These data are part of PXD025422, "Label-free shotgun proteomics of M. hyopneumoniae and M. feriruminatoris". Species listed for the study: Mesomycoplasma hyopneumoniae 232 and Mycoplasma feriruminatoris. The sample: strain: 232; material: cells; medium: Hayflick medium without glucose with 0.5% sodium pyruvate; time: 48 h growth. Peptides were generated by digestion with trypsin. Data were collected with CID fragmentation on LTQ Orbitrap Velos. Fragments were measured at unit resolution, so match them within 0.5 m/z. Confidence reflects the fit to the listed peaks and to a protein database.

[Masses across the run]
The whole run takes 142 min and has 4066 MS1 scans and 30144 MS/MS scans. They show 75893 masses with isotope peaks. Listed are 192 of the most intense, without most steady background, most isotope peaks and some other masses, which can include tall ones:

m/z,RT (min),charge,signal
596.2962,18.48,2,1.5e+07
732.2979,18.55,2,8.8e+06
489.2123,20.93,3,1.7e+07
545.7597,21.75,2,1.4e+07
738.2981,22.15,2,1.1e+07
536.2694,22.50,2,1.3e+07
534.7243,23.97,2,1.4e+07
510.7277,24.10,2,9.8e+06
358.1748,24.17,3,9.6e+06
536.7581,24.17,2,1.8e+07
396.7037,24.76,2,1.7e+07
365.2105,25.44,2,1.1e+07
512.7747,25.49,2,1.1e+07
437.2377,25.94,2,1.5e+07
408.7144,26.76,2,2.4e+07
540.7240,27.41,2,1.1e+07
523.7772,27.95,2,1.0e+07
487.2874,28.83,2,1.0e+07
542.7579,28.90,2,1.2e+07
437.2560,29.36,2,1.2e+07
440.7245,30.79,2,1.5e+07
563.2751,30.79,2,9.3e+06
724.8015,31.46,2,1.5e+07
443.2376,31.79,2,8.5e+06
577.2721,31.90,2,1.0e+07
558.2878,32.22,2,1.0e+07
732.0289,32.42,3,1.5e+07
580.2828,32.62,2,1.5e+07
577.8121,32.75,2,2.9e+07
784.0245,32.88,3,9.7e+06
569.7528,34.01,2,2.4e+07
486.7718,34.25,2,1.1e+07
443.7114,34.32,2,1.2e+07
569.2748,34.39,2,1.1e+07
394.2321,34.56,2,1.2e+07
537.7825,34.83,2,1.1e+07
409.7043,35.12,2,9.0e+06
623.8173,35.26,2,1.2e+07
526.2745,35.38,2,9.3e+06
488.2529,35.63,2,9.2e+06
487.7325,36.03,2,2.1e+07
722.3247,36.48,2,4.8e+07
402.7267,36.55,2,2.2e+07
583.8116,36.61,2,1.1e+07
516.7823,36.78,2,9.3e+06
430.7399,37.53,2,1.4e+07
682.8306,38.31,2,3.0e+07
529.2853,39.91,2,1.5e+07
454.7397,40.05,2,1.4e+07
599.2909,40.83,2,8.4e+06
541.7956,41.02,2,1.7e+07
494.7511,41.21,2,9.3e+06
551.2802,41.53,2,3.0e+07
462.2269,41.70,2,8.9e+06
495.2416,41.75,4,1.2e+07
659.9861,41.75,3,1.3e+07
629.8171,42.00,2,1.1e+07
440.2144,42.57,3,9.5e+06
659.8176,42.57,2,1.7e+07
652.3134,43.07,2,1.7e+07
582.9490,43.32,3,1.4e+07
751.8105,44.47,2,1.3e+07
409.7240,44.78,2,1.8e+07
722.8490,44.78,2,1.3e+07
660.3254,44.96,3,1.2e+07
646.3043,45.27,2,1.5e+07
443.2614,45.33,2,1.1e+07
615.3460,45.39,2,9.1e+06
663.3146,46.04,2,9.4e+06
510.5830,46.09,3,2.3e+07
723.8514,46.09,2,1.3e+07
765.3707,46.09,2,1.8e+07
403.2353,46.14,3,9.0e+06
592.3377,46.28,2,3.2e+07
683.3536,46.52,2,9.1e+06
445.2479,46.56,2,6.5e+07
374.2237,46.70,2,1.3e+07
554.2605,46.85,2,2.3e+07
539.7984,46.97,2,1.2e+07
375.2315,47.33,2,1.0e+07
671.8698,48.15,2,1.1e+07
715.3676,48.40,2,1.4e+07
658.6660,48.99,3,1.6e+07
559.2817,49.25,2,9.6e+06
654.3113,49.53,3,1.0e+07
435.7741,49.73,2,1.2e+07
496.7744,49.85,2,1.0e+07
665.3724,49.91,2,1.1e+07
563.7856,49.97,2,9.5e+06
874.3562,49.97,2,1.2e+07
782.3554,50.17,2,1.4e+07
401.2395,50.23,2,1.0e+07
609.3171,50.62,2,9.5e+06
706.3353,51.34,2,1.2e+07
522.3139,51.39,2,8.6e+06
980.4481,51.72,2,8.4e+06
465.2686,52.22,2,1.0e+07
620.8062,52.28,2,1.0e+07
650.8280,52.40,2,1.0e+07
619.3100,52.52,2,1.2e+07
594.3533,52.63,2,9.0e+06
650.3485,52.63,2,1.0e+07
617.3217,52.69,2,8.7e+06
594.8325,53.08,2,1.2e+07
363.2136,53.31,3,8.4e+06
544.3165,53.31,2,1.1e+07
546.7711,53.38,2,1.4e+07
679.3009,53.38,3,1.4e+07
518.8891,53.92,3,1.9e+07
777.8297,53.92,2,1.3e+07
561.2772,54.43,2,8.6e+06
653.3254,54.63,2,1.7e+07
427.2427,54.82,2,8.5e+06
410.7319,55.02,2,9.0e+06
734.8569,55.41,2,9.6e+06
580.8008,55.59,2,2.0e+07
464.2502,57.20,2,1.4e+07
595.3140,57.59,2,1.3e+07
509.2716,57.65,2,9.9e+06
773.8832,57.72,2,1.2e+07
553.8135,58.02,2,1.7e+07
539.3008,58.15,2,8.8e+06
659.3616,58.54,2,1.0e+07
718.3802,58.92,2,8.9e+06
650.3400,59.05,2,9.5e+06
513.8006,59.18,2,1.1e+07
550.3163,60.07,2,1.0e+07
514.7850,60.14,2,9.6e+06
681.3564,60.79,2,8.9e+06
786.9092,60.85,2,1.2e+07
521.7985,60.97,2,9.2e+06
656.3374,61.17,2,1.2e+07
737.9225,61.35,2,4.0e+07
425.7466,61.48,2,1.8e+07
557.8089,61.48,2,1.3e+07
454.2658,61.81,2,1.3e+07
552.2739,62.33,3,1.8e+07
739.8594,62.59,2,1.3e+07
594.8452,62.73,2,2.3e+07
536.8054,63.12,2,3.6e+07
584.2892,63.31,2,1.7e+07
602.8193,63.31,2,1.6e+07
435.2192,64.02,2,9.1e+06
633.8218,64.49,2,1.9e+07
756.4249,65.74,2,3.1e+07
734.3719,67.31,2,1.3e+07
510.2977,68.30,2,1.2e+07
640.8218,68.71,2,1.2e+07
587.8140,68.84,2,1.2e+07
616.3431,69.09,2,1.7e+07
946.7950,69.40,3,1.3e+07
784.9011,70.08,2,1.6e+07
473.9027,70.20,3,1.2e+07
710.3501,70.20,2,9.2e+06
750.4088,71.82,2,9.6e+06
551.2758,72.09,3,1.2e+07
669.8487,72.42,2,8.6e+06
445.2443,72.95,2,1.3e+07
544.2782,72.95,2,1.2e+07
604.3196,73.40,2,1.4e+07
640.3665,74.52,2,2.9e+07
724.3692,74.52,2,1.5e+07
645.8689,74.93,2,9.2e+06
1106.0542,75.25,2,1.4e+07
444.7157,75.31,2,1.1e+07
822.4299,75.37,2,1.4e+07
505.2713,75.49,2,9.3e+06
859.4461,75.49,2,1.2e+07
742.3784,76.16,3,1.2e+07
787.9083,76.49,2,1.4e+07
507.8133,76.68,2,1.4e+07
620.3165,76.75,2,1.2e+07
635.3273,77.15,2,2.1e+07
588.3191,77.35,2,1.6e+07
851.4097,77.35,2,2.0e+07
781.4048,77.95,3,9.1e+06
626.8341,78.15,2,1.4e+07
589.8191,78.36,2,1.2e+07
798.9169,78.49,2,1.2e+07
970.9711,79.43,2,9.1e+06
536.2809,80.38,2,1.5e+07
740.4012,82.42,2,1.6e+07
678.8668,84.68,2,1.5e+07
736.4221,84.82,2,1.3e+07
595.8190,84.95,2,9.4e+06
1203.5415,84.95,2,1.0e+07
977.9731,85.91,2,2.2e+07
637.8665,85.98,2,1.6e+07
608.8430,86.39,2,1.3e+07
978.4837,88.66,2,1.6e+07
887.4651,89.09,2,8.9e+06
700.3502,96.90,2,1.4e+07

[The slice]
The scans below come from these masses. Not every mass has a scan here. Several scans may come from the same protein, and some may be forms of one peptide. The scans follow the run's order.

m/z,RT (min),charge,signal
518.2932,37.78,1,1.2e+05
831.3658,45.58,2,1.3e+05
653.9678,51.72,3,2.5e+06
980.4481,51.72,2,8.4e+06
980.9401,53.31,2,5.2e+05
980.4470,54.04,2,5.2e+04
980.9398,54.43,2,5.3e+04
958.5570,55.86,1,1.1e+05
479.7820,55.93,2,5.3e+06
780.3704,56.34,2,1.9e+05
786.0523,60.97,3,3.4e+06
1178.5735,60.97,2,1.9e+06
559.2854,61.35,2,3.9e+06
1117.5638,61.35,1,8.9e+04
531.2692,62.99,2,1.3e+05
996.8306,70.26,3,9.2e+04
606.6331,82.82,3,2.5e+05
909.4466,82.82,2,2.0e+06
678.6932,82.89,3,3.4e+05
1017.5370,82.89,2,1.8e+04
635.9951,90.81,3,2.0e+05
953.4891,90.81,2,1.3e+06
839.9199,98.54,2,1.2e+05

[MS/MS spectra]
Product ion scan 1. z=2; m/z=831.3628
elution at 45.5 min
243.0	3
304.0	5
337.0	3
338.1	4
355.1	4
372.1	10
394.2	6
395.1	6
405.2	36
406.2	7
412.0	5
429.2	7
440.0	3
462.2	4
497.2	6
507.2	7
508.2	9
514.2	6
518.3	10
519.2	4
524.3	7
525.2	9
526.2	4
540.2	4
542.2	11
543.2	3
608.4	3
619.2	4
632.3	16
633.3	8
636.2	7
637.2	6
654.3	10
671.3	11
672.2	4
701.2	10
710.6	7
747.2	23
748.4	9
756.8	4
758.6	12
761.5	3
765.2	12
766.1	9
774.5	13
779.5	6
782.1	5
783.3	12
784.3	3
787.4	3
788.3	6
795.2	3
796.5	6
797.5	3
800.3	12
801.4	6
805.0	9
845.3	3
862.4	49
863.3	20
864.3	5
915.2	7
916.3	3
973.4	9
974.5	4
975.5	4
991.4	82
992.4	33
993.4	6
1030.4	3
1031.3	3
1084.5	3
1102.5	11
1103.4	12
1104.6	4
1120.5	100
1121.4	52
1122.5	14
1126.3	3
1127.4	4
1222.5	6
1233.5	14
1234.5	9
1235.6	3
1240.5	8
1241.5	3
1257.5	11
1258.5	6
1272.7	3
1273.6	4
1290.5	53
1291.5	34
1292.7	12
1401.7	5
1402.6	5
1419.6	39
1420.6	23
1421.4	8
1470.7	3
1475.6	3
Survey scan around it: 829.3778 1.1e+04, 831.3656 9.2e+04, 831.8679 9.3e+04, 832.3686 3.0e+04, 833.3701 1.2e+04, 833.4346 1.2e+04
Proposed sequence: NQEGLEEDDNITER (prob. 99%)
Assigned peaks: y2 304.0, y3 405.2, y4 518.3, y5 632.3, y6 747.2, y7 862.4, y8 991.4, y9 1120.5, y10 1233.5, y11 1290.5, y12 1419.6, y13++ 774.5, b2 243.0, b3 372.1, b4 429.2, b5 542.2, b6 671.3, b7 800.3, b8 915.2, b9 1030.4, b11 1257.5, y7-NH3 845.3, y8-H2O 973.4, y9-H2O 1102.5, y9-NH3 1103.4, y11-NH3 1273.6, y12-H2O++ 701.2, b3-NH3 355.1, b4-NH3 412.0, b5-H2O 524.3, b5-NH3 525.2, b6-NH3 654.3, b7-NH3 783.3, b10-H2O 1126.3, b10-NH3 1127.4, a5 514.2, y3 M+1 406.2, y4 M+1 519.2, b5-NH3 M+1 526.2, b5 M+1 543.2, y5 M+1 633.3, b6 M+1 672.2, y6 M+1 748.4, b7-NH3 M+1 784.3, b7 M+1 801.4, y7 M+1 863.3, b8 M+1 916.3, y8-H2O M+1 974.5, y8 M+1 992.4, y9 M+1 1121.4, y10 M+1 1234.5, b11 M+1 1258.5, y11 M+1 1291.5, y12 M+1 1420.6

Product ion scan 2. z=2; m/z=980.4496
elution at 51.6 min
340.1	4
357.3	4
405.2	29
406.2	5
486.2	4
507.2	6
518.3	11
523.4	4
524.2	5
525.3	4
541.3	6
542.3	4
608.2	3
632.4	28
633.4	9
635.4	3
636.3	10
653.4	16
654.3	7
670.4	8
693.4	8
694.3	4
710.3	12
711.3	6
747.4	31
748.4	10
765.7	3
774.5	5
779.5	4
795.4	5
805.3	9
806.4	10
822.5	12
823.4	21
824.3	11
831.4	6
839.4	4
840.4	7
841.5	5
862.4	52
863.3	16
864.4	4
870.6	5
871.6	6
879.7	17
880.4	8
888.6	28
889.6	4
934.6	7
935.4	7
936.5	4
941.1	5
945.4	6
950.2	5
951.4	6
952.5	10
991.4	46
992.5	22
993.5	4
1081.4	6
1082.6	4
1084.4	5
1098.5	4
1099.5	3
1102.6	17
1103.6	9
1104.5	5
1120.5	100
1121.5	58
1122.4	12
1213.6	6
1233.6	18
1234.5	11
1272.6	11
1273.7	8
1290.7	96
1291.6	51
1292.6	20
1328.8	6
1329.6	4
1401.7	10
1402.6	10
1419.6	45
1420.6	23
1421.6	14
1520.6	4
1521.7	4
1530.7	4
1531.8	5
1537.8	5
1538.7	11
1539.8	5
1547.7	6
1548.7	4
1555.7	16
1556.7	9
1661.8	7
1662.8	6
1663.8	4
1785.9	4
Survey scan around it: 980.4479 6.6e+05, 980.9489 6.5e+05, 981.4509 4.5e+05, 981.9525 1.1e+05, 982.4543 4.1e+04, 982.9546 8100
Against scan 1, this peptide measures about 298.17 Da heavier. Recurring here: scan 1's y6, y7, y8, y9, y10, y11, y12 and y13++. Moved by the same mass: scan 1's b2 to 541.3 (b5 here), b3 to 670.4 (b6 here), b5 to 840.4 (b8 here), b7 to 1098.5 (b10 here), b8 to 1213.6 (b11 here).
Proposed sequence: AINNQEGLEEDDNITER (prob. 99%)
Assigned peaks: y3 405.2, y4 518.3, y5 632.4, y6 747.4, y7 862.4, y8 991.4, y9 1120.5, y10 1233.6, y11 1290.7, y12 1419.6, y13 1547.7, y13++ 774.5, y14 1661.8, y14++ 831.4, y15++ 888.6, b5 541.3, b6 670.4, b8 840.4, b10 1098.5, b11 1213.6, b14 1555.7, b16 1785.9, y9-H2O 1102.6, y11-H2O 1272.6, y12-H2O 1401.7, y12-NH3 1402.6, y13-NH3 1530.7, b5-H2O 523.4, b5-NH3 524.2, b6-NH3 653.4, b7-NH3 710.3, b8-NH3 823.4, b9-H2O 951.4, b9-NH3 952.5, b10-NH3 1081.4, b14-H2O 1537.8, b14-NH3 1538.7, b8-H2O or y14-H2O++ 822.5, y3 M+1 406.2, y5 M+1 633.4, b6-NH3 M+1 654.3, b7-NH3 M+1 711.3, y6 M+1 748.4, b8-NH3 M+1 824.3, b8 M+1 841.5, y7 M+1 863.3, y8 M+1 992.5, b10-NH3 M+1 1082.6, b10 M+1 1099.5, y9-H2O M+1 1103.6, y9 M+1 1121.5, y10 M+1 1234.5, y11-H2O M+1 1273.7, y11 M+1 1291.6, y12 M+1 1420.6, b14-NH3 M+1 1539.8, y13 M+1 1548.7, b14 M+1 1556.7, y14 M+1 1662.8

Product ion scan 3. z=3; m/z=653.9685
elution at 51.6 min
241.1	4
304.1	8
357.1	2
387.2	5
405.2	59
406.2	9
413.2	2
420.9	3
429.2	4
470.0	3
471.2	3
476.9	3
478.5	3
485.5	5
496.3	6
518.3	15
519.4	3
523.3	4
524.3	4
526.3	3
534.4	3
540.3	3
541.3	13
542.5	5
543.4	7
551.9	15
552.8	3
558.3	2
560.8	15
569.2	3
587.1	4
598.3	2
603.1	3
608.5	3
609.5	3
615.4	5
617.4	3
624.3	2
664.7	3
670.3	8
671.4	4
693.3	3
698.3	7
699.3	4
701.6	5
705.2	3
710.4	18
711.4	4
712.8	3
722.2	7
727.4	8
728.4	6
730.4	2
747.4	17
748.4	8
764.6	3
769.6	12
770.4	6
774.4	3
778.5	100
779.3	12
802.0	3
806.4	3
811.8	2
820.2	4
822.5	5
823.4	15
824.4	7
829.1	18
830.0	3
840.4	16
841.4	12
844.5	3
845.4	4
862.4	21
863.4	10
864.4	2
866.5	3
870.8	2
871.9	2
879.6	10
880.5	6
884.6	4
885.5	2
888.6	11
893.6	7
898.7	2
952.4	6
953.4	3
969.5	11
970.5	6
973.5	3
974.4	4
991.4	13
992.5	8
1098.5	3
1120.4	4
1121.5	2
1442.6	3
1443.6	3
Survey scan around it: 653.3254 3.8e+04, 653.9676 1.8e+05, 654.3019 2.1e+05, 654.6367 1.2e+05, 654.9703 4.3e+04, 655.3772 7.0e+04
Same neutral mass as scan 2, at another charge and at about the same time. Recurring here: that scan's y3, y4, y6, y7, y8, y9, y13++ and y15++.
Proposed sequence: AINNQEGLEEDDNITER (prob. 99%)
Assigned peaks: y2 304.1, y3 405.2, y4 518.3, y6 747.4, y7 862.4, y8 991.4, y8++ 496.3, y9 1120.4, y9++ 560.8, y10++ 617.4, y12++ 710.4, y13++ 774.4, y15++ 888.6, b4 413.2, b5 541.3, b6 670.3, b7 727.4, b8 840.4, b9 969.5, b10 1098.5, b13 1442.6, b14++ 778.5, b15++ 829.1, y3-H2O 387.2, y5-NH3 615.4, y9-H2O++ 551.9, y15-H2O++ 879.6, b5-NH3 524.3, b8-NH3 823.4, b14-H2O++ 769.6, y3 M+1 406.2, y4 M+1 519.4, b5 M+1 542.5, b6 M+1 671.4, y6 M+1 748.4, b8-NH3 M+1 824.4, y7 M+1 863.4, b9 M+1 970.5, y8 M+1 992.5, y9 M+1 1121.5

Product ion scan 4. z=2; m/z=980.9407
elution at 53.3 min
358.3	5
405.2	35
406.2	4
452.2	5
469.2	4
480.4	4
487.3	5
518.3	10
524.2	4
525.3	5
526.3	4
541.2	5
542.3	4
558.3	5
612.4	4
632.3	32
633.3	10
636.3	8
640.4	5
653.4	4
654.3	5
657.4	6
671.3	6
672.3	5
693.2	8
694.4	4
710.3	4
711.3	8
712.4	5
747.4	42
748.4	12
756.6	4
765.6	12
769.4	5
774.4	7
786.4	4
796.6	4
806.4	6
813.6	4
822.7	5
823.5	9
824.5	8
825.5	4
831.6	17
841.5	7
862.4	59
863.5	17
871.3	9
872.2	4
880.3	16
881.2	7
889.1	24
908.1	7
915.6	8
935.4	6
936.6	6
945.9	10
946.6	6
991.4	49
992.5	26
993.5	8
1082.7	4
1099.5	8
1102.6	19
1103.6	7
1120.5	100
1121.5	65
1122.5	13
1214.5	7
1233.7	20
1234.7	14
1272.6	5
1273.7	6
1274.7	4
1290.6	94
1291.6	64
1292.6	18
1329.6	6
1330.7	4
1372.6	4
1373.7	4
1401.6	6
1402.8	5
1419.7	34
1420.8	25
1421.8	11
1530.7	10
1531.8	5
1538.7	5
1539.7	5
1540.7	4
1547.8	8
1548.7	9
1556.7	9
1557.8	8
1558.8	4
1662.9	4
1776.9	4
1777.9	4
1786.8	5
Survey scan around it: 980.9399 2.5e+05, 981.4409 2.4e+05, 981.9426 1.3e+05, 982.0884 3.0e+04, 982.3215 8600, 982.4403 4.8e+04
Relative to scan 2, this peptide measures about 0.98 Da heavier. Shared peaks include that scan's y8, y9, y10, y11, y12, y13, y13++ and y15++.
Proposed sequence: AINN[+0.9840]QEGLEEDDNITER (prob. 50%); alternatively AIN[+0.9840]NQEGLEEDDNITER (prob. 45%)
Positional isomers that this scan does not fully resolve.
Assigned peaks, assuming the first: y3 405.2, y4 518.3, y5 632.3, y6 747.4, y7 862.4, y8 991.4, y9 1120.5, y10 1233.7, y11 1290.6, y12 1419.7, y13 1547.8, y13++ 774.4, y14 1662.9, y15 1776.9, y15++ 889.1, y16++ 945.9, b6 671.3, b8 841.5, b10 1099.5, b11 1214.5, b12 1329.6, b14 1556.7, b16 1786.8, y9-H2O 1102.6, y11-H2O 1272.6, y11-NH3 1273.7, y12-H2O 1401.6, y13-NH3 1530.7, y13-H2O++ 765.6, b5-H2O 524.2, b5-NH3 525.3, b6-H2O 653.4, b6-NH3 654.3, b7-NH3 711.3, b8-H2O 823.5, b14-H2O 1538.7, b14-NH3 1539.7, y3 M+1 406.2, y5 M+1 633.3, y6 M+1 748.4, y7 M+1 863.5, y8 M+1 992.5, y9-H2O M+1 1103.6, y9 M+1 1121.5, y10 M+1 1234.7, y11-NH3 M+1 1274.7, y11 M+1 1291.6, b12 M+1 1330.7, y12 M+1 1420.8, y13-NH3 M+1 1531.8, b14-NH3 M+1 1540.7, y13 M+1 1548.7, b14 M+1 1557.8, y15 M+1 1777.9

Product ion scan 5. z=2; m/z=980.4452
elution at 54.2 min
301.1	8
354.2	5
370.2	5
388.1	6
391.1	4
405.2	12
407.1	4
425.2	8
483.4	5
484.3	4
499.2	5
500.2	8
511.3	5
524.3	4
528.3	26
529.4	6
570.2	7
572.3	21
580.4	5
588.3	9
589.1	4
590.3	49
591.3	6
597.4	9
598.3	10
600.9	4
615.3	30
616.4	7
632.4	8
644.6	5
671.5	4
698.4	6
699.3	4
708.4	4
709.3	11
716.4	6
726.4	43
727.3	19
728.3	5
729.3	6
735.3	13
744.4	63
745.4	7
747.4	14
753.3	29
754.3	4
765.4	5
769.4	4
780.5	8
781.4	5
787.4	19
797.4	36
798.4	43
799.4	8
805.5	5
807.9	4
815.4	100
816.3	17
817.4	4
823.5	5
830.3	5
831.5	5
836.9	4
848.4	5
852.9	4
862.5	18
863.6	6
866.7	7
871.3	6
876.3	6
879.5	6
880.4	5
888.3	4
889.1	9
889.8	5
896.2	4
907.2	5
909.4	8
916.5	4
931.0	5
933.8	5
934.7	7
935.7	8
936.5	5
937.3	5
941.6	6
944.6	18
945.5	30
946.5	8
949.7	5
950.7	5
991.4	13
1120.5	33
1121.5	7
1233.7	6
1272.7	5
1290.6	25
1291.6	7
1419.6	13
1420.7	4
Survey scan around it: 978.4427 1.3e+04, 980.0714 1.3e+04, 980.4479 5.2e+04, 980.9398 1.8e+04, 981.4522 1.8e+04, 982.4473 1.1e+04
The same neutral mass as scan 3, at another charge, but 3 min later. Recurring here: scan 3's b7, y3, y6, y7, y8 and y9.
Proposed sequence: AINNQEGLEEDDNITER (prob. 99%)
Assigned peaks: y3 405.2, y5 632.4, y6 747.4, y7 862.5, y8 991.4, y9 1120.5, y10 1233.7, y11 1290.6, y12 1419.6, b7 727.3, y5-NH3 615.3, y6-H2O 729.3, b5-NH3 524.3, b7-H2O 709.3, b8-NH3 823.5, y5-NH3 M+1 616.4, b7 M+1 728.3, y7 M+1 863.6, y9 M+1 1121.5, y11 M+1 1291.6, y12 M+1 1420.7

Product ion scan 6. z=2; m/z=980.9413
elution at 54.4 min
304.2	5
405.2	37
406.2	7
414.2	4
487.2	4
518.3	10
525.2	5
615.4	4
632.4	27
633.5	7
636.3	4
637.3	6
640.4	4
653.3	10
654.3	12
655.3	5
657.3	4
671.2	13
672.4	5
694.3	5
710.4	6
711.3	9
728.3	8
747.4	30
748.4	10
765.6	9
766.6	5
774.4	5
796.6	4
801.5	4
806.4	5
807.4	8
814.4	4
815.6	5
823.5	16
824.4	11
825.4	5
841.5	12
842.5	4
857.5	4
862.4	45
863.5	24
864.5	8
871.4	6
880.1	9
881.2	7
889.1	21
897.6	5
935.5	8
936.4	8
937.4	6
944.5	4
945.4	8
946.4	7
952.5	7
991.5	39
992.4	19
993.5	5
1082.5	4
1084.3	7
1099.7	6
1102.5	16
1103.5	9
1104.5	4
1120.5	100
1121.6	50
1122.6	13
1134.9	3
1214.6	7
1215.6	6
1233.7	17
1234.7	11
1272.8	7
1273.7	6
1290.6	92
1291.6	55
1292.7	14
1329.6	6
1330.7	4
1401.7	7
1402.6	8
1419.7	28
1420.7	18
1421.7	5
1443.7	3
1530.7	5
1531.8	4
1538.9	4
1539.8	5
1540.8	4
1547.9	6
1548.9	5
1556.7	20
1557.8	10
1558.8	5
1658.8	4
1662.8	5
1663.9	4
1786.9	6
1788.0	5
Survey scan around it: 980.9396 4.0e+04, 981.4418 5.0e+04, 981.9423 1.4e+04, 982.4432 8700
Compared with scan 2, this peptide measures about 0.98 Da heavier. Shared peaks include that scan's y7, y8, y9, y10, y11, y12, y13++ and y15++.
Proposed sequence: AINN[+0.9840]QEGLEEDDNITER (prob. 60%); alternatively AIN[+0.9840]NQEGLEEDDNITER (prob. 35%)
Positional isomers that this scan does not fully resolve.
Assigned peaks, assuming the first: y2 304.2, y3 405.2, y4 518.3, y5 632.4, y6 747.4, y7 862.4, y8 991.5, y9 1120.5, y10 1233.7, y11 1290.6, y12 1419.7, y13++ 774.4, y14 1662.8, y15++ 889.1, b4 414.2, b6 671.2, b7 728.3, b8 841.5, b11 1214.6, b12 1329.6, b13 1443.7, b14 1556.7, b16 1786.9, y5-NH3 615.4, y9-H2O 1102.5, y12-H2O 1401.7, y12-NH3 1402.6, y13-NH3 1530.7, y15-H2O++ 880.1, b5-NH3 525.2, b6-H2O 653.3, b6-NH3 654.3, b7-NH3 711.3, b8-H2O 823.5, b9-H2O 952.5, b10-NH3 1082.5, y3 M+1 406.2, y5 M+1 633.5, b6-NH3 M+1 655.3, b6 M+1 672.4, y6 M+1 748.4, b8 M+1 842.5, y7 M+1 863.5, y8 M+1 992.4, y9 M+1 1121.6, y10 M+1 1234.7, y11 M+1 1291.6, b12 M+1 1330.7, y12 M+1 1420.7, y13-NH3 M+1 1531.8, b14 M+1 1557.8, y14 M+1 1663.9, b16 M+1 1788.0

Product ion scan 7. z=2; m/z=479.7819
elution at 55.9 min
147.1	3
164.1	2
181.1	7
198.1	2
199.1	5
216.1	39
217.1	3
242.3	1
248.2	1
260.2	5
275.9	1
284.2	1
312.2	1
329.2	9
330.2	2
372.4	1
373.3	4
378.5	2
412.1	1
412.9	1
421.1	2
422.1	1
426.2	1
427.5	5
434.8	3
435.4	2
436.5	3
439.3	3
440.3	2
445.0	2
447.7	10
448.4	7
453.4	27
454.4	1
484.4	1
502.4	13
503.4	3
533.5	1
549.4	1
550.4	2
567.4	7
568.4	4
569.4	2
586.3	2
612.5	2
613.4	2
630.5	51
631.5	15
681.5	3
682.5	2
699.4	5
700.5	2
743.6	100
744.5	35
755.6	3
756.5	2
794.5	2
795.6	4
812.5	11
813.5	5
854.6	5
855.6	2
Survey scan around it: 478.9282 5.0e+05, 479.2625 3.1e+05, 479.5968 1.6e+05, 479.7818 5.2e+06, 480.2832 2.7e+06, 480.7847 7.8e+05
Proposed sequence: SQIQELIK (prob. 99%)
Assigned peaks: y1 147.1, y2 260.2, y3 373.3, y4 502.4, y5 630.5, y6 743.6, b2 216.1, b3 329.2, b6 699.4, b7 812.5, y5-NH3 613.4, y7-NH3 854.6, b2-NH3 199.1, b4-H2O 439.3, b6-H2O 681.5, b7-H2O 794.5, b7-NH3 795.6, y4 M+1 503.4, y5 M+1 631.5, b6 M+1 700.5, y6 M+1 744.5, b7 M+1 813.5, y7-NH3 M+1 855.6

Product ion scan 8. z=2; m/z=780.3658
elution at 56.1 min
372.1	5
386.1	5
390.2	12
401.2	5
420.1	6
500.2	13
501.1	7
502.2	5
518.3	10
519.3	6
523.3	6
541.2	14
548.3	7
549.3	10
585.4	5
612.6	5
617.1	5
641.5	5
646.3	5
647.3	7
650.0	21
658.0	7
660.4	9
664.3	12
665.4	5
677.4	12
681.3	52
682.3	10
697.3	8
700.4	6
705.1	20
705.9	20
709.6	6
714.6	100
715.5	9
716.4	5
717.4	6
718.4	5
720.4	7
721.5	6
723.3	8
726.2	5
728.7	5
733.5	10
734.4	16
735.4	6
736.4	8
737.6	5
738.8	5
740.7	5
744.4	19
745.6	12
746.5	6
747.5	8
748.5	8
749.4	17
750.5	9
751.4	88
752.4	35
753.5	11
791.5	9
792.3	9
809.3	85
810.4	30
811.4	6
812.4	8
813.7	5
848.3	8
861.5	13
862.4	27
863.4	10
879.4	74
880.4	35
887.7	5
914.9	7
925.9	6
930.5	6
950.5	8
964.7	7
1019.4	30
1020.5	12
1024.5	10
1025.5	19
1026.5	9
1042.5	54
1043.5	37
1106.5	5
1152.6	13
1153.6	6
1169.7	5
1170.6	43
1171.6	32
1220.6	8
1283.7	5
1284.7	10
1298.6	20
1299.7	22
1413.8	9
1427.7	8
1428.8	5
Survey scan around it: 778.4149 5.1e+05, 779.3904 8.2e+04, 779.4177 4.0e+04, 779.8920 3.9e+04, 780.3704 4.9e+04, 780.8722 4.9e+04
Proposed sequence: LPENSPIQYQQEN (prob. 90%)
Assigned peaks: y3 390.2, y4 518.3, y5 681.3, y6 809.3, y8 1019.4, y9 1106.5, y10 1220.6, b5 541.2, b7 751.4, b8 879.4, b9 1042.5, b10 1170.6, b11 1298.6, b12 1427.7, y3-H2O 372.1, y4-H2O 500.2, y5-NH3 664.3, y6-NH3 792.3, b5-H2O 523.3, b7-NH3 734.4, b8-H2O 861.5, b8-NH3 862.4, b9-H2O 1024.5, b9-NH3 1025.5, b10-H2O 1152.6, y5-NH3 M+1 665.4, y5 M+1 682.3, b7-NH3 M+1 735.4, b7 M+1 752.4, y6 M+1 810.4, b8-NH3 M+1 863.4, b8 M+1 880.4, y8 M+1 1020.5, b9-NH3 M+1 1026.5, b9 M+1 1043.5, b10 M+1 1171.6, b12 M+1 1428.8

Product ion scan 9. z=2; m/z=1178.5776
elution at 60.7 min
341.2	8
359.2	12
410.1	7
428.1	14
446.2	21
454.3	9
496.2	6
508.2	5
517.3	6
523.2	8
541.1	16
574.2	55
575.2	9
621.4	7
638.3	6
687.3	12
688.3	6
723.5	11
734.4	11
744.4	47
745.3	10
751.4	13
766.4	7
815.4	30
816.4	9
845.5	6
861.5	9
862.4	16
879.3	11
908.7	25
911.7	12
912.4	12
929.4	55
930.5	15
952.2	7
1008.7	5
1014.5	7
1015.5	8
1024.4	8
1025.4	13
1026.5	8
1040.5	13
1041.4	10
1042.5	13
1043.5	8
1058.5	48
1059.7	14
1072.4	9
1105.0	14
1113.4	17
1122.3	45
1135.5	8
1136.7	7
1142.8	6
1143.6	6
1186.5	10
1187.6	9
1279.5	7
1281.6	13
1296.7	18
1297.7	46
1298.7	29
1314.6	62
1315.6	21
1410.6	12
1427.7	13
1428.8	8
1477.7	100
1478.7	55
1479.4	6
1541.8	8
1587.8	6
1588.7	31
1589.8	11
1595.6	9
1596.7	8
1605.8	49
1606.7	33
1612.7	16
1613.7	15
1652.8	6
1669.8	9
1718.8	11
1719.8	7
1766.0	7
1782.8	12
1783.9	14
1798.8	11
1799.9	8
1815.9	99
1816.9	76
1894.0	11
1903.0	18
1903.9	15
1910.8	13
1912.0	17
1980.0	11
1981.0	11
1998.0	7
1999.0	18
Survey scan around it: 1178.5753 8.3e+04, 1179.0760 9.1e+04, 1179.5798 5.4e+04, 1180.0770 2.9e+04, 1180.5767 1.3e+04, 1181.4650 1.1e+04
Against scan 8, the neutral mass is about 796.42 Da heavier. Shared peaks include scan 8's b5, b7, b8, b9, b11 and b12. Moved by the same mass: that scan's y3 to 1186.5 (y12 here), y4 to 1314.6 (y13 here), y5 to 1477.7 (y14 here), y6 to 1605.8 (y15 here), y8 to 1815.9 (y17 here).
Proposed sequence: LPENSPIQYQQENAGLGASPDK (prob. 99%)
Assigned peaks: y3 359.2, y4 446.2, y5 517.3, y6 574.2, y7 687.3, y8 744.4, y9 815.4, y10 929.4, y11 1058.5, y12 1186.5, y13 1314.6, y14 1477.7, y15 1605.8, y16 1718.8, y17 1815.9, y17++ 908.7, y18 1903.0, y18++ 952.2, y21++ 1122.3, b4 454.3, b5 541.1, b6 638.3, b7 751.4, b8 879.3, b9 1042.5, b11 1298.7, b12 1427.7, b13 1541.8, b14 1612.7, b15 1669.8, b16 1782.8, b19 1998.0, y3-H2O 341.2, y10-NH3 912.4, y11-H2O 1040.5, y13-H2O 1296.7, y15-H2O 1587.8, y15-NH3 1588.7, y17-NH3 1798.8, y19-H2O 1999.0, b5-H2O 523.2, b6-NH3 621.4, b7-NH3 734.4, b8-H2O 861.5, b8-NH3 862.4, b9-H2O 1024.4, b9-NH3 1025.4, b11-NH3 1281.6, b12-NH3 1410.6, b15-NH3 1652.8, b19-H2O 1980.0, a7 723.5, a9 1014.5, y6 M+1 575.2, y7 M+1 688.3, y8 M+1 745.3, y9 M+1 816.4, y10 M+1 930.5, b9-NH3 M+1 1026.5, b9 M+1 1043.5, y12 M+1 1187.6, y13 M+1 1315.6, b12 M+1 1428.8, y14 M+1 1478.7, y15-NH3 M+1 1589.8, y15 M+1 1606.7, b14 M+1 1613.7, y16 M+1 1719.8, b16 M+1 1783.9, y17-NH3 M+1 1799.9, y17 M+1 1816.9, y18 M+1 1903.9, b19-H2O M+1 1981.0

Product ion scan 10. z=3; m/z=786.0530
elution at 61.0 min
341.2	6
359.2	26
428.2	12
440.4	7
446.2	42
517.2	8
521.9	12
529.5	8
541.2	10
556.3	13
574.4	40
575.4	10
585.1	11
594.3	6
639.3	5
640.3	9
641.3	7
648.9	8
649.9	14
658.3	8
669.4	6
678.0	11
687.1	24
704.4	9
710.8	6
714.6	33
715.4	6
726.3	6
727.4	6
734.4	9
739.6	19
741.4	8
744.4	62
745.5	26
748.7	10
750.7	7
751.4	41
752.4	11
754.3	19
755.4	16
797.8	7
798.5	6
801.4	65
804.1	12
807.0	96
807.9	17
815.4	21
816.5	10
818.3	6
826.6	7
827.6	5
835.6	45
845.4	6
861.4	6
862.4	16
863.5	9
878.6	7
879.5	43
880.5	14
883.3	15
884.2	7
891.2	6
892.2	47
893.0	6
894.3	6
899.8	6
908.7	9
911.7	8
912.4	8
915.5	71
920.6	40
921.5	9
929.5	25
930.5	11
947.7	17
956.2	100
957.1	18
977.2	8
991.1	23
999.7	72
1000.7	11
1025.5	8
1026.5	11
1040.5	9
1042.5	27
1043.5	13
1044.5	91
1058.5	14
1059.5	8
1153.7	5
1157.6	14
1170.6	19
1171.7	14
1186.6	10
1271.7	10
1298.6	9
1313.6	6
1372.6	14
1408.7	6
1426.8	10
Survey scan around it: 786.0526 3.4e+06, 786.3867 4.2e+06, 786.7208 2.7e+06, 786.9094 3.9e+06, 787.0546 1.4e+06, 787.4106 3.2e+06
The same neutral mass as scan 9, at another charge and at about the same time. Shared peaks include scan 9's y5, y6, y8, y9, y10, y11, y12 and y17++.
Proposed sequence: LPENSPIQYQQENAGLGASPDK (prob. 99%)
Assigned peaks: y3 359.2, y4 446.2, y5 517.2, y6 574.4, y8 744.4, y9 815.4, y10 929.5, y11 1058.5, y12 1186.6, y14++ 739.6, y17++ 908.7, b5 541.2, b7 751.4, b8 879.5, b9 1042.5, b10 1170.6, b11 1298.6, b11++ 649.9, b12++ 714.6, b14++ 807.0, b15++ 835.6, b16++ 892.2, b17++ 920.6, b18++ 956.2, b19++ 999.7, y3-H2O 341.2, y4-H2O 428.2, y6-H2O 556.3, y7-H2O 669.4, y8-H2O 726.3, y10-NH3 912.4, y11-H2O 1040.5, y13-H2O++ 648.9, b7-NH3 734.4, b8-H2O 861.4, b8-NH3 862.4, b9-NH3 1025.5, b10-NH3 1153.7, b17-H2O++ 911.7, y6 M+1 575.4, y8 M+1 745.5, b7 M+1 752.4, y9 M+1 816.5, b8-NH3 M+1 863.5, b8 M+1 880.5, y10 M+1 930.5, b9 M+1 1043.5, y11 M+1 1059.5, b10 M+1 1171.7

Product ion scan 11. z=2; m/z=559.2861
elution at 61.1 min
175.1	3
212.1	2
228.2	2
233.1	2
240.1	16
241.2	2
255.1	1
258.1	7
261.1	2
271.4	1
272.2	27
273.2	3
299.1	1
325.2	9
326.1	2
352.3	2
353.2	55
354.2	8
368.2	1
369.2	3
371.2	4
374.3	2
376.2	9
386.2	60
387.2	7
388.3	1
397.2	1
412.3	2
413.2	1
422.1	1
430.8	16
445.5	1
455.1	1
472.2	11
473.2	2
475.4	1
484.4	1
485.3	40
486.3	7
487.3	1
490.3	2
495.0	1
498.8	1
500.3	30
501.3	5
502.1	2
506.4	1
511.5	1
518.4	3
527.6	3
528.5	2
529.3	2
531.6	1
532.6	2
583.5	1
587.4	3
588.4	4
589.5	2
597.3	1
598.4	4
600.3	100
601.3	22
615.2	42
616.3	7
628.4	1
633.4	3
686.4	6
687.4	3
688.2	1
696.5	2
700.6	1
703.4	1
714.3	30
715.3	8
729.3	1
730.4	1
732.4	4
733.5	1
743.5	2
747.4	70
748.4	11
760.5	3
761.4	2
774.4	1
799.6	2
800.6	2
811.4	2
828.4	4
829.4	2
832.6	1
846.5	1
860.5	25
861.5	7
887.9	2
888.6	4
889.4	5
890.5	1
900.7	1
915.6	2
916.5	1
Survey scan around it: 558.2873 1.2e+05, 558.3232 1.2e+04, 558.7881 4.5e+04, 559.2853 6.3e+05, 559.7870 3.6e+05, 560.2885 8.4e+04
Proposed sequence: EQLFDVNPR (prob. 99%)
Assigned peaks: y1 175.1, y2 272.2, y3 386.2, y4 485.3, y5 600.3, y6 747.4, y7 860.5, y7++ 430.8, b2 258.1, b3 371.2, b4 518.4, b5 633.4, b6 732.4, y3-NH3 369.2, b2-H2O 240.1, b3-H2O 353.2, b4-H2O 500.3, b5-H2O 615.2, b6-H2O 714.3, b7-H2O 828.4, y3 M+1 387.2, y4 M+1 486.3, y5 M+1 601.3, b6 M+1 733.5, y6 M+1 748.4, y7 M+1 861.5

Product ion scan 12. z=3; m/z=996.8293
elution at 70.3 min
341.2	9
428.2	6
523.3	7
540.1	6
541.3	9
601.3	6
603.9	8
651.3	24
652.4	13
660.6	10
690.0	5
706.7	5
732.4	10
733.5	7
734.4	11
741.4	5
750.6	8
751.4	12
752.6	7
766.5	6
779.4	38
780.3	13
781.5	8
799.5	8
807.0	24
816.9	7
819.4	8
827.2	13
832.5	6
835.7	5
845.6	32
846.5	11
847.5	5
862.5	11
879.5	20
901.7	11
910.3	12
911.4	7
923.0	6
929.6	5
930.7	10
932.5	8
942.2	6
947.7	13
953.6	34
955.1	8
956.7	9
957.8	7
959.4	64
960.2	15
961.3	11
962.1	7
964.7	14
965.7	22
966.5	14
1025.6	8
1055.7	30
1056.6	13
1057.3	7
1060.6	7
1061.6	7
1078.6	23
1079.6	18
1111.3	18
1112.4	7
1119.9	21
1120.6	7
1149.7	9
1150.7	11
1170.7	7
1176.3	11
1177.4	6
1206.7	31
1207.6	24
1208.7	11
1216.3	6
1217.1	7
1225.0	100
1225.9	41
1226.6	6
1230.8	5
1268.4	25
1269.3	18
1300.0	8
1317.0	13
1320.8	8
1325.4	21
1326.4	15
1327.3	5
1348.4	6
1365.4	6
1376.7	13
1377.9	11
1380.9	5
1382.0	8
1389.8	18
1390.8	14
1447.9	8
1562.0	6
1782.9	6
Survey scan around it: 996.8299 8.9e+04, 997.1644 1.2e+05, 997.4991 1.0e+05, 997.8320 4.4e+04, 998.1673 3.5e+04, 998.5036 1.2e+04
Compared with scan 9, this peptide measures about 632.33 Da heavier. Recurring here: that scan's b5, b7, b8 and b16. Moved by the same mass: scan 9's y4 to 1078.6 (y9 here), y5 to 1149.7 (y10 here), y6 to 1206.7 (y11 here), y8 to 1376.7 (y13 here), y9 to 1447.9 (y14 here).
Proposed sequence: LPENSPIQYQQENAGLGASPDKPYMIK (prob. 99%)
Assigned peaks: y5 651.3, y6 779.4, y9 1078.6, y10 1149.7, y11 1206.7, y11++ 603.9, y12++ 660.6, y13 1376.7, y14 1447.9, y17++ 910.3, y19++ 1055.7, y20++ 1119.9, y21++ 1176.3, y22++ 1225.0, y23++ 1268.4, y24++ 1325.4, y25++ 1389.8, y26+++ 959.4, b5 541.3, b7 751.4, b8 879.5, b10 1170.7, b14++ 807.0, b15++ 835.7, b16 1782.9, b25++ 1365.4, y9-H2O 1060.6, y9-NH3 1061.6, b5-H2O 523.3, b7-NH3 734.4, b8-NH3 862.5, b9-NH3 1025.6, y16++ or y23+++ 845.6, y5 M+1 652.4, b7 M+1 752.6, y6 M+1 780.3, y9 M+1 1079.6, y11 M+1 1207.6, y13 M+1 1377.9

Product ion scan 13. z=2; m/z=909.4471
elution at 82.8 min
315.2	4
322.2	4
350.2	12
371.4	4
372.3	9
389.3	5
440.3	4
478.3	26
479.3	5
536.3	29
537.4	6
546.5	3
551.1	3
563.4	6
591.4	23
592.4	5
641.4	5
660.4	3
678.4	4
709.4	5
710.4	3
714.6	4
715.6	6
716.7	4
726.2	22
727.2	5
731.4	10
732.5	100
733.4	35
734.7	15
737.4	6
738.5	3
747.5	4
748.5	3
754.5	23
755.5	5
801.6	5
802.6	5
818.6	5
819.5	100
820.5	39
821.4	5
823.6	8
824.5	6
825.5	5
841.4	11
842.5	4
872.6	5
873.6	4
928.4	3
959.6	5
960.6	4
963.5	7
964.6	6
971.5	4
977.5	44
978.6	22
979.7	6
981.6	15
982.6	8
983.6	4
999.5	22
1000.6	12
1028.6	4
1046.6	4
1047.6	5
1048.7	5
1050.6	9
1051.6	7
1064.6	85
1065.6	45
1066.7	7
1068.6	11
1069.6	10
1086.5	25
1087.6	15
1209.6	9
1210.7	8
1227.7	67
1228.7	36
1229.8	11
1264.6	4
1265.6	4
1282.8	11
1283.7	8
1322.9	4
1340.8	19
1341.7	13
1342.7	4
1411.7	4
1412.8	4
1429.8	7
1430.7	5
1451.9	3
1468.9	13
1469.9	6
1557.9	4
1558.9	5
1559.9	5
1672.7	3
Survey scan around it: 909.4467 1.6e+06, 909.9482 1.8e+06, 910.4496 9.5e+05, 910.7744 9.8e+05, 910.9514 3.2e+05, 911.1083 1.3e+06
Proposed sequence: YWQIYSSASPVFQNK (prob. 99%)
Assigned peaks: y3 389.3, y4 536.3, y6 732.5, y7 819.5, y9 977.5, y10 1064.6, y11 1227.7, y12 1340.8, y13 1468.9, b2 350.2, b3 478.3, b4 591.4, b5 754.5, b6 841.4, b7 928.4, b8 999.5, b9 1086.5, b11 1282.8, b12 1429.8, b13 1557.9, y3-H2O 371.4, y3-NH3 372.3, y6-H2O 714.6, y7-H2O 801.6, y8-H2O 872.6, y9-H2O 959.6, y10-H2O 1046.6, y10-NH3 1047.6, y11-H2O 1209.6, b5-NH3 737.4, b6-H2O 823.6, b8-H2O 981.6, b9-H2O 1068.6, b11-H2O 1264.6, b11-NH3 1265.6, b12-H2O 1411.7, a2 322.2, a4 563.4, a8 971.5, b3 M+1 479.3, y4 M+1 537.4, b4 M+1 592.4, y6 M+1 733.4, b5-NH3 M+1 738.5, b5 M+1 755.5, y7 M+1 820.5, b6 M+1 842.5, y9 M+1 978.6, b8 M+1 1000.6, y10 M+1 1065.6, b9 M+1 1087.6, y11 M+1 1228.7, b11 M+1 1283.7, y12 M+1 1341.7, b12 M+1 1430.7, y13 M+1 1469.9, b13 M+1 1558.9

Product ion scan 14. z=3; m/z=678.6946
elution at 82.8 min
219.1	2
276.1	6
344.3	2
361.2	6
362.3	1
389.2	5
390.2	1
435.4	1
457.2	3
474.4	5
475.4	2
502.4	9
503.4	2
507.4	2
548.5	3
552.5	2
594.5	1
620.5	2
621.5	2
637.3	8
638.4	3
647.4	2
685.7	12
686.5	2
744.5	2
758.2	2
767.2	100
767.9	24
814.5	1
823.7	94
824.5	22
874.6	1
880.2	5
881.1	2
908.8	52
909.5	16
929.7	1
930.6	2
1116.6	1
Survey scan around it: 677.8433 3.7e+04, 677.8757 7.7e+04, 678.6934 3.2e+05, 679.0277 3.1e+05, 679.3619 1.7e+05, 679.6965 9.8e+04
Proposed sequence: AFGLLYPGVNEELEQARK (prob. 90%)
Assigned peaks: y4 502.4, y9 1116.6, y12++ 685.7, y12+++ 457.2, y14++ 823.7, y15++ 880.2, y16++ 908.8, b2 219.1, b3 276.1, b4 389.2, b6-H2O 647.4, a4 361.2, a5 474.4, y13++ or b14++ 767.2, b4 M+1 390.2, y4 M+1 503.4

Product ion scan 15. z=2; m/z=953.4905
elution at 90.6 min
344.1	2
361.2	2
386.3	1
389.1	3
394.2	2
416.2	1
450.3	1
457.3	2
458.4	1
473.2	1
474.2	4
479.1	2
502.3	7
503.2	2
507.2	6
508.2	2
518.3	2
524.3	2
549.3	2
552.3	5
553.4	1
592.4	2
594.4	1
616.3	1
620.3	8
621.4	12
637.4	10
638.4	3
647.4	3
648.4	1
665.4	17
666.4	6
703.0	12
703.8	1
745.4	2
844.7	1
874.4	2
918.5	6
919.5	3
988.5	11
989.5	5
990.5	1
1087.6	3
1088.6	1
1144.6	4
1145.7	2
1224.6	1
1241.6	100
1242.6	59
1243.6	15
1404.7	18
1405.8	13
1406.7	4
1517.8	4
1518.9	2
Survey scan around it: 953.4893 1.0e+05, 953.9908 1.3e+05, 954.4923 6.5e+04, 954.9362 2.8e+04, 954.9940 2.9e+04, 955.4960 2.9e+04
Compared with scan 14, this peptide measures about 128.10 Da lighter. Recurring here: that scan's b4. Moved by the same mass, divided by the ion's charge: scan 14's y9 to 988.5 (y8 here), y12++ to 621.4 (y11++ here).
Proposed sequence: AFGLLYPGVNEELEQAR (prob. 99%)
Assigned peaks: y5 616.3, y6 745.4, y7 874.4, y8 988.5, y9 1087.6, y11 1241.6, y11++ 621.4, y12 1404.7, y12++ 703.0, y13 1517.8, b4 389.1, b5 502.3, b6 665.4, b9 918.5, b6-H2O 647.4, a5 474.2, a6 637.4, b6-H2O M+1 648.4, b6 M+1 666.4, b9 M+1 919.5, y8 M+1 989.5, y9 M+1 1088.6, y11 M+1 1242.6, y12 M+1 1405.8, y13 M+1 1518.9

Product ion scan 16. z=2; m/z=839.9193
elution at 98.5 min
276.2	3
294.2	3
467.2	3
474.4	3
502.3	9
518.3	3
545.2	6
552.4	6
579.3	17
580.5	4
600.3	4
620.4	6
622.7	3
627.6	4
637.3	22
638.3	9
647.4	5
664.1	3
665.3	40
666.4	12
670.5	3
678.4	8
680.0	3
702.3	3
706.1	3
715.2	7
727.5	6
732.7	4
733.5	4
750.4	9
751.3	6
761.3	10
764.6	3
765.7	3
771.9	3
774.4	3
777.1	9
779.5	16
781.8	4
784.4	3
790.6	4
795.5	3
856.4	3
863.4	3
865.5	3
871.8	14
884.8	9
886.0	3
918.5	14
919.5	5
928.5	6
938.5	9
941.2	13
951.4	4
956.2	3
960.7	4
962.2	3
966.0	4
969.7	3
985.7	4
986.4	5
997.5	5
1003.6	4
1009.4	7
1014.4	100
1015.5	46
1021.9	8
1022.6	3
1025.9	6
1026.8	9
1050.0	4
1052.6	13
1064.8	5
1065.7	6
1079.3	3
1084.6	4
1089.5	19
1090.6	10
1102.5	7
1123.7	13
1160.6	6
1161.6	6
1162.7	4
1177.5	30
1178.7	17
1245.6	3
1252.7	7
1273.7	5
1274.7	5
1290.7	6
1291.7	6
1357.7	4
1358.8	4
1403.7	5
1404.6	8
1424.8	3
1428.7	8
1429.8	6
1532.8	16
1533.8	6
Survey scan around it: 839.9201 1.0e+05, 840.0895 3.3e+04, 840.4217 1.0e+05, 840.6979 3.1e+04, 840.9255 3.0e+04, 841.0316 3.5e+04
Relative to scan 15, this peptide measures about 227.14 Da lighter. Shared peaks include that scan's b5, b6 and b9. Moved by the same mass: scan 15's y6 to 518.3 (y4 here), y8 to 761.3 (y6 here), y11 to 1014.4 (y9 here), y12 to 1177.5 (y10 here).
Proposed sequence: AFGLLYPGVNEELEQ (prob. 99%)
Assigned peaks: y4 518.3, y6 761.3, y9 1014.4, y10 1177.5, b5 502.3, b6 665.3, b9 918.5, b14 1532.8, y9-NH3 997.5, y10-NH3 1160.6, b6 M+1 666.4, b9 M+1 919.5, y9 M+1 1015.5, y10 M+1 1178.7, b14 M+1 1533.8

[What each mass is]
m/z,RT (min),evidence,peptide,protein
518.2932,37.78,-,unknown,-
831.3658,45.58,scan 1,NQEGLEEDDNITER,mhp493
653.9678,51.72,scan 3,AINNQEGLEEDDNITER,mhp493
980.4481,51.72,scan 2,AINNQEGLEEDDNITER,mhp493
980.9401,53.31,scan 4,AINN[+0.9840]QEGLEEDDNITER (site uncertain),mhp493
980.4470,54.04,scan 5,AINNQEGLEEDDNITER,mhp493
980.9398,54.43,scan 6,AINN[+0.9840]QEGLEEDDNITER (site uncertain),mhp493
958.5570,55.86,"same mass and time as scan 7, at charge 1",SQIQELIK,mhp493
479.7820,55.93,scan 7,SQIQELIK,mhp493
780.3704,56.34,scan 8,LPENSPIQYQQEN,mhp493
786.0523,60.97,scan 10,LPENSPIQYQQENAGLGASPDK,mhp493
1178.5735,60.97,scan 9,LPENSPIQYQQENAGLGASPDK,mhp493
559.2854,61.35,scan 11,EQLFDVNPR,mhp493
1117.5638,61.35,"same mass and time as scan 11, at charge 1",EQLFDVNPR,mhp493
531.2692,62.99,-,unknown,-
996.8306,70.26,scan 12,LPENSPIQYQQENAGLGASPDKPYMIK,mhp493
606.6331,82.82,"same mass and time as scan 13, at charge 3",YWQIYSSASPVFQNK,mhp493
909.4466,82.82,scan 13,YWQIYSSASPVFQNK,mhp493
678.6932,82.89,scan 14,AFGLLYPGVNEELEQARK,mhp493
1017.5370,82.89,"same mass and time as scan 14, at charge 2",AFGLLYPGVNEELEQARK,mhp493
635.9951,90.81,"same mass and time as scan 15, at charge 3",AFGLLYPGVNEELEQAR,mhp493
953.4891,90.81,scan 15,AFGLLYPGVNEELEQAR,mhp493
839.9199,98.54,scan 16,AFGLLYPGVNEELEQ,mhp493

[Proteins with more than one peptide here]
- Scans 1, 2, 3, 4, 5, 6, 7, 8, 9, 10, 11, 12, 13, 14, 15 and 16: 11 peptides of Uncharacterized protein (mhp493, Q600G2, Mesomycoplasma hyopneumoniae). These scans cover residues 494-511, 539-582, 594-601, 626-634 and 656-670 of its 1879 residues.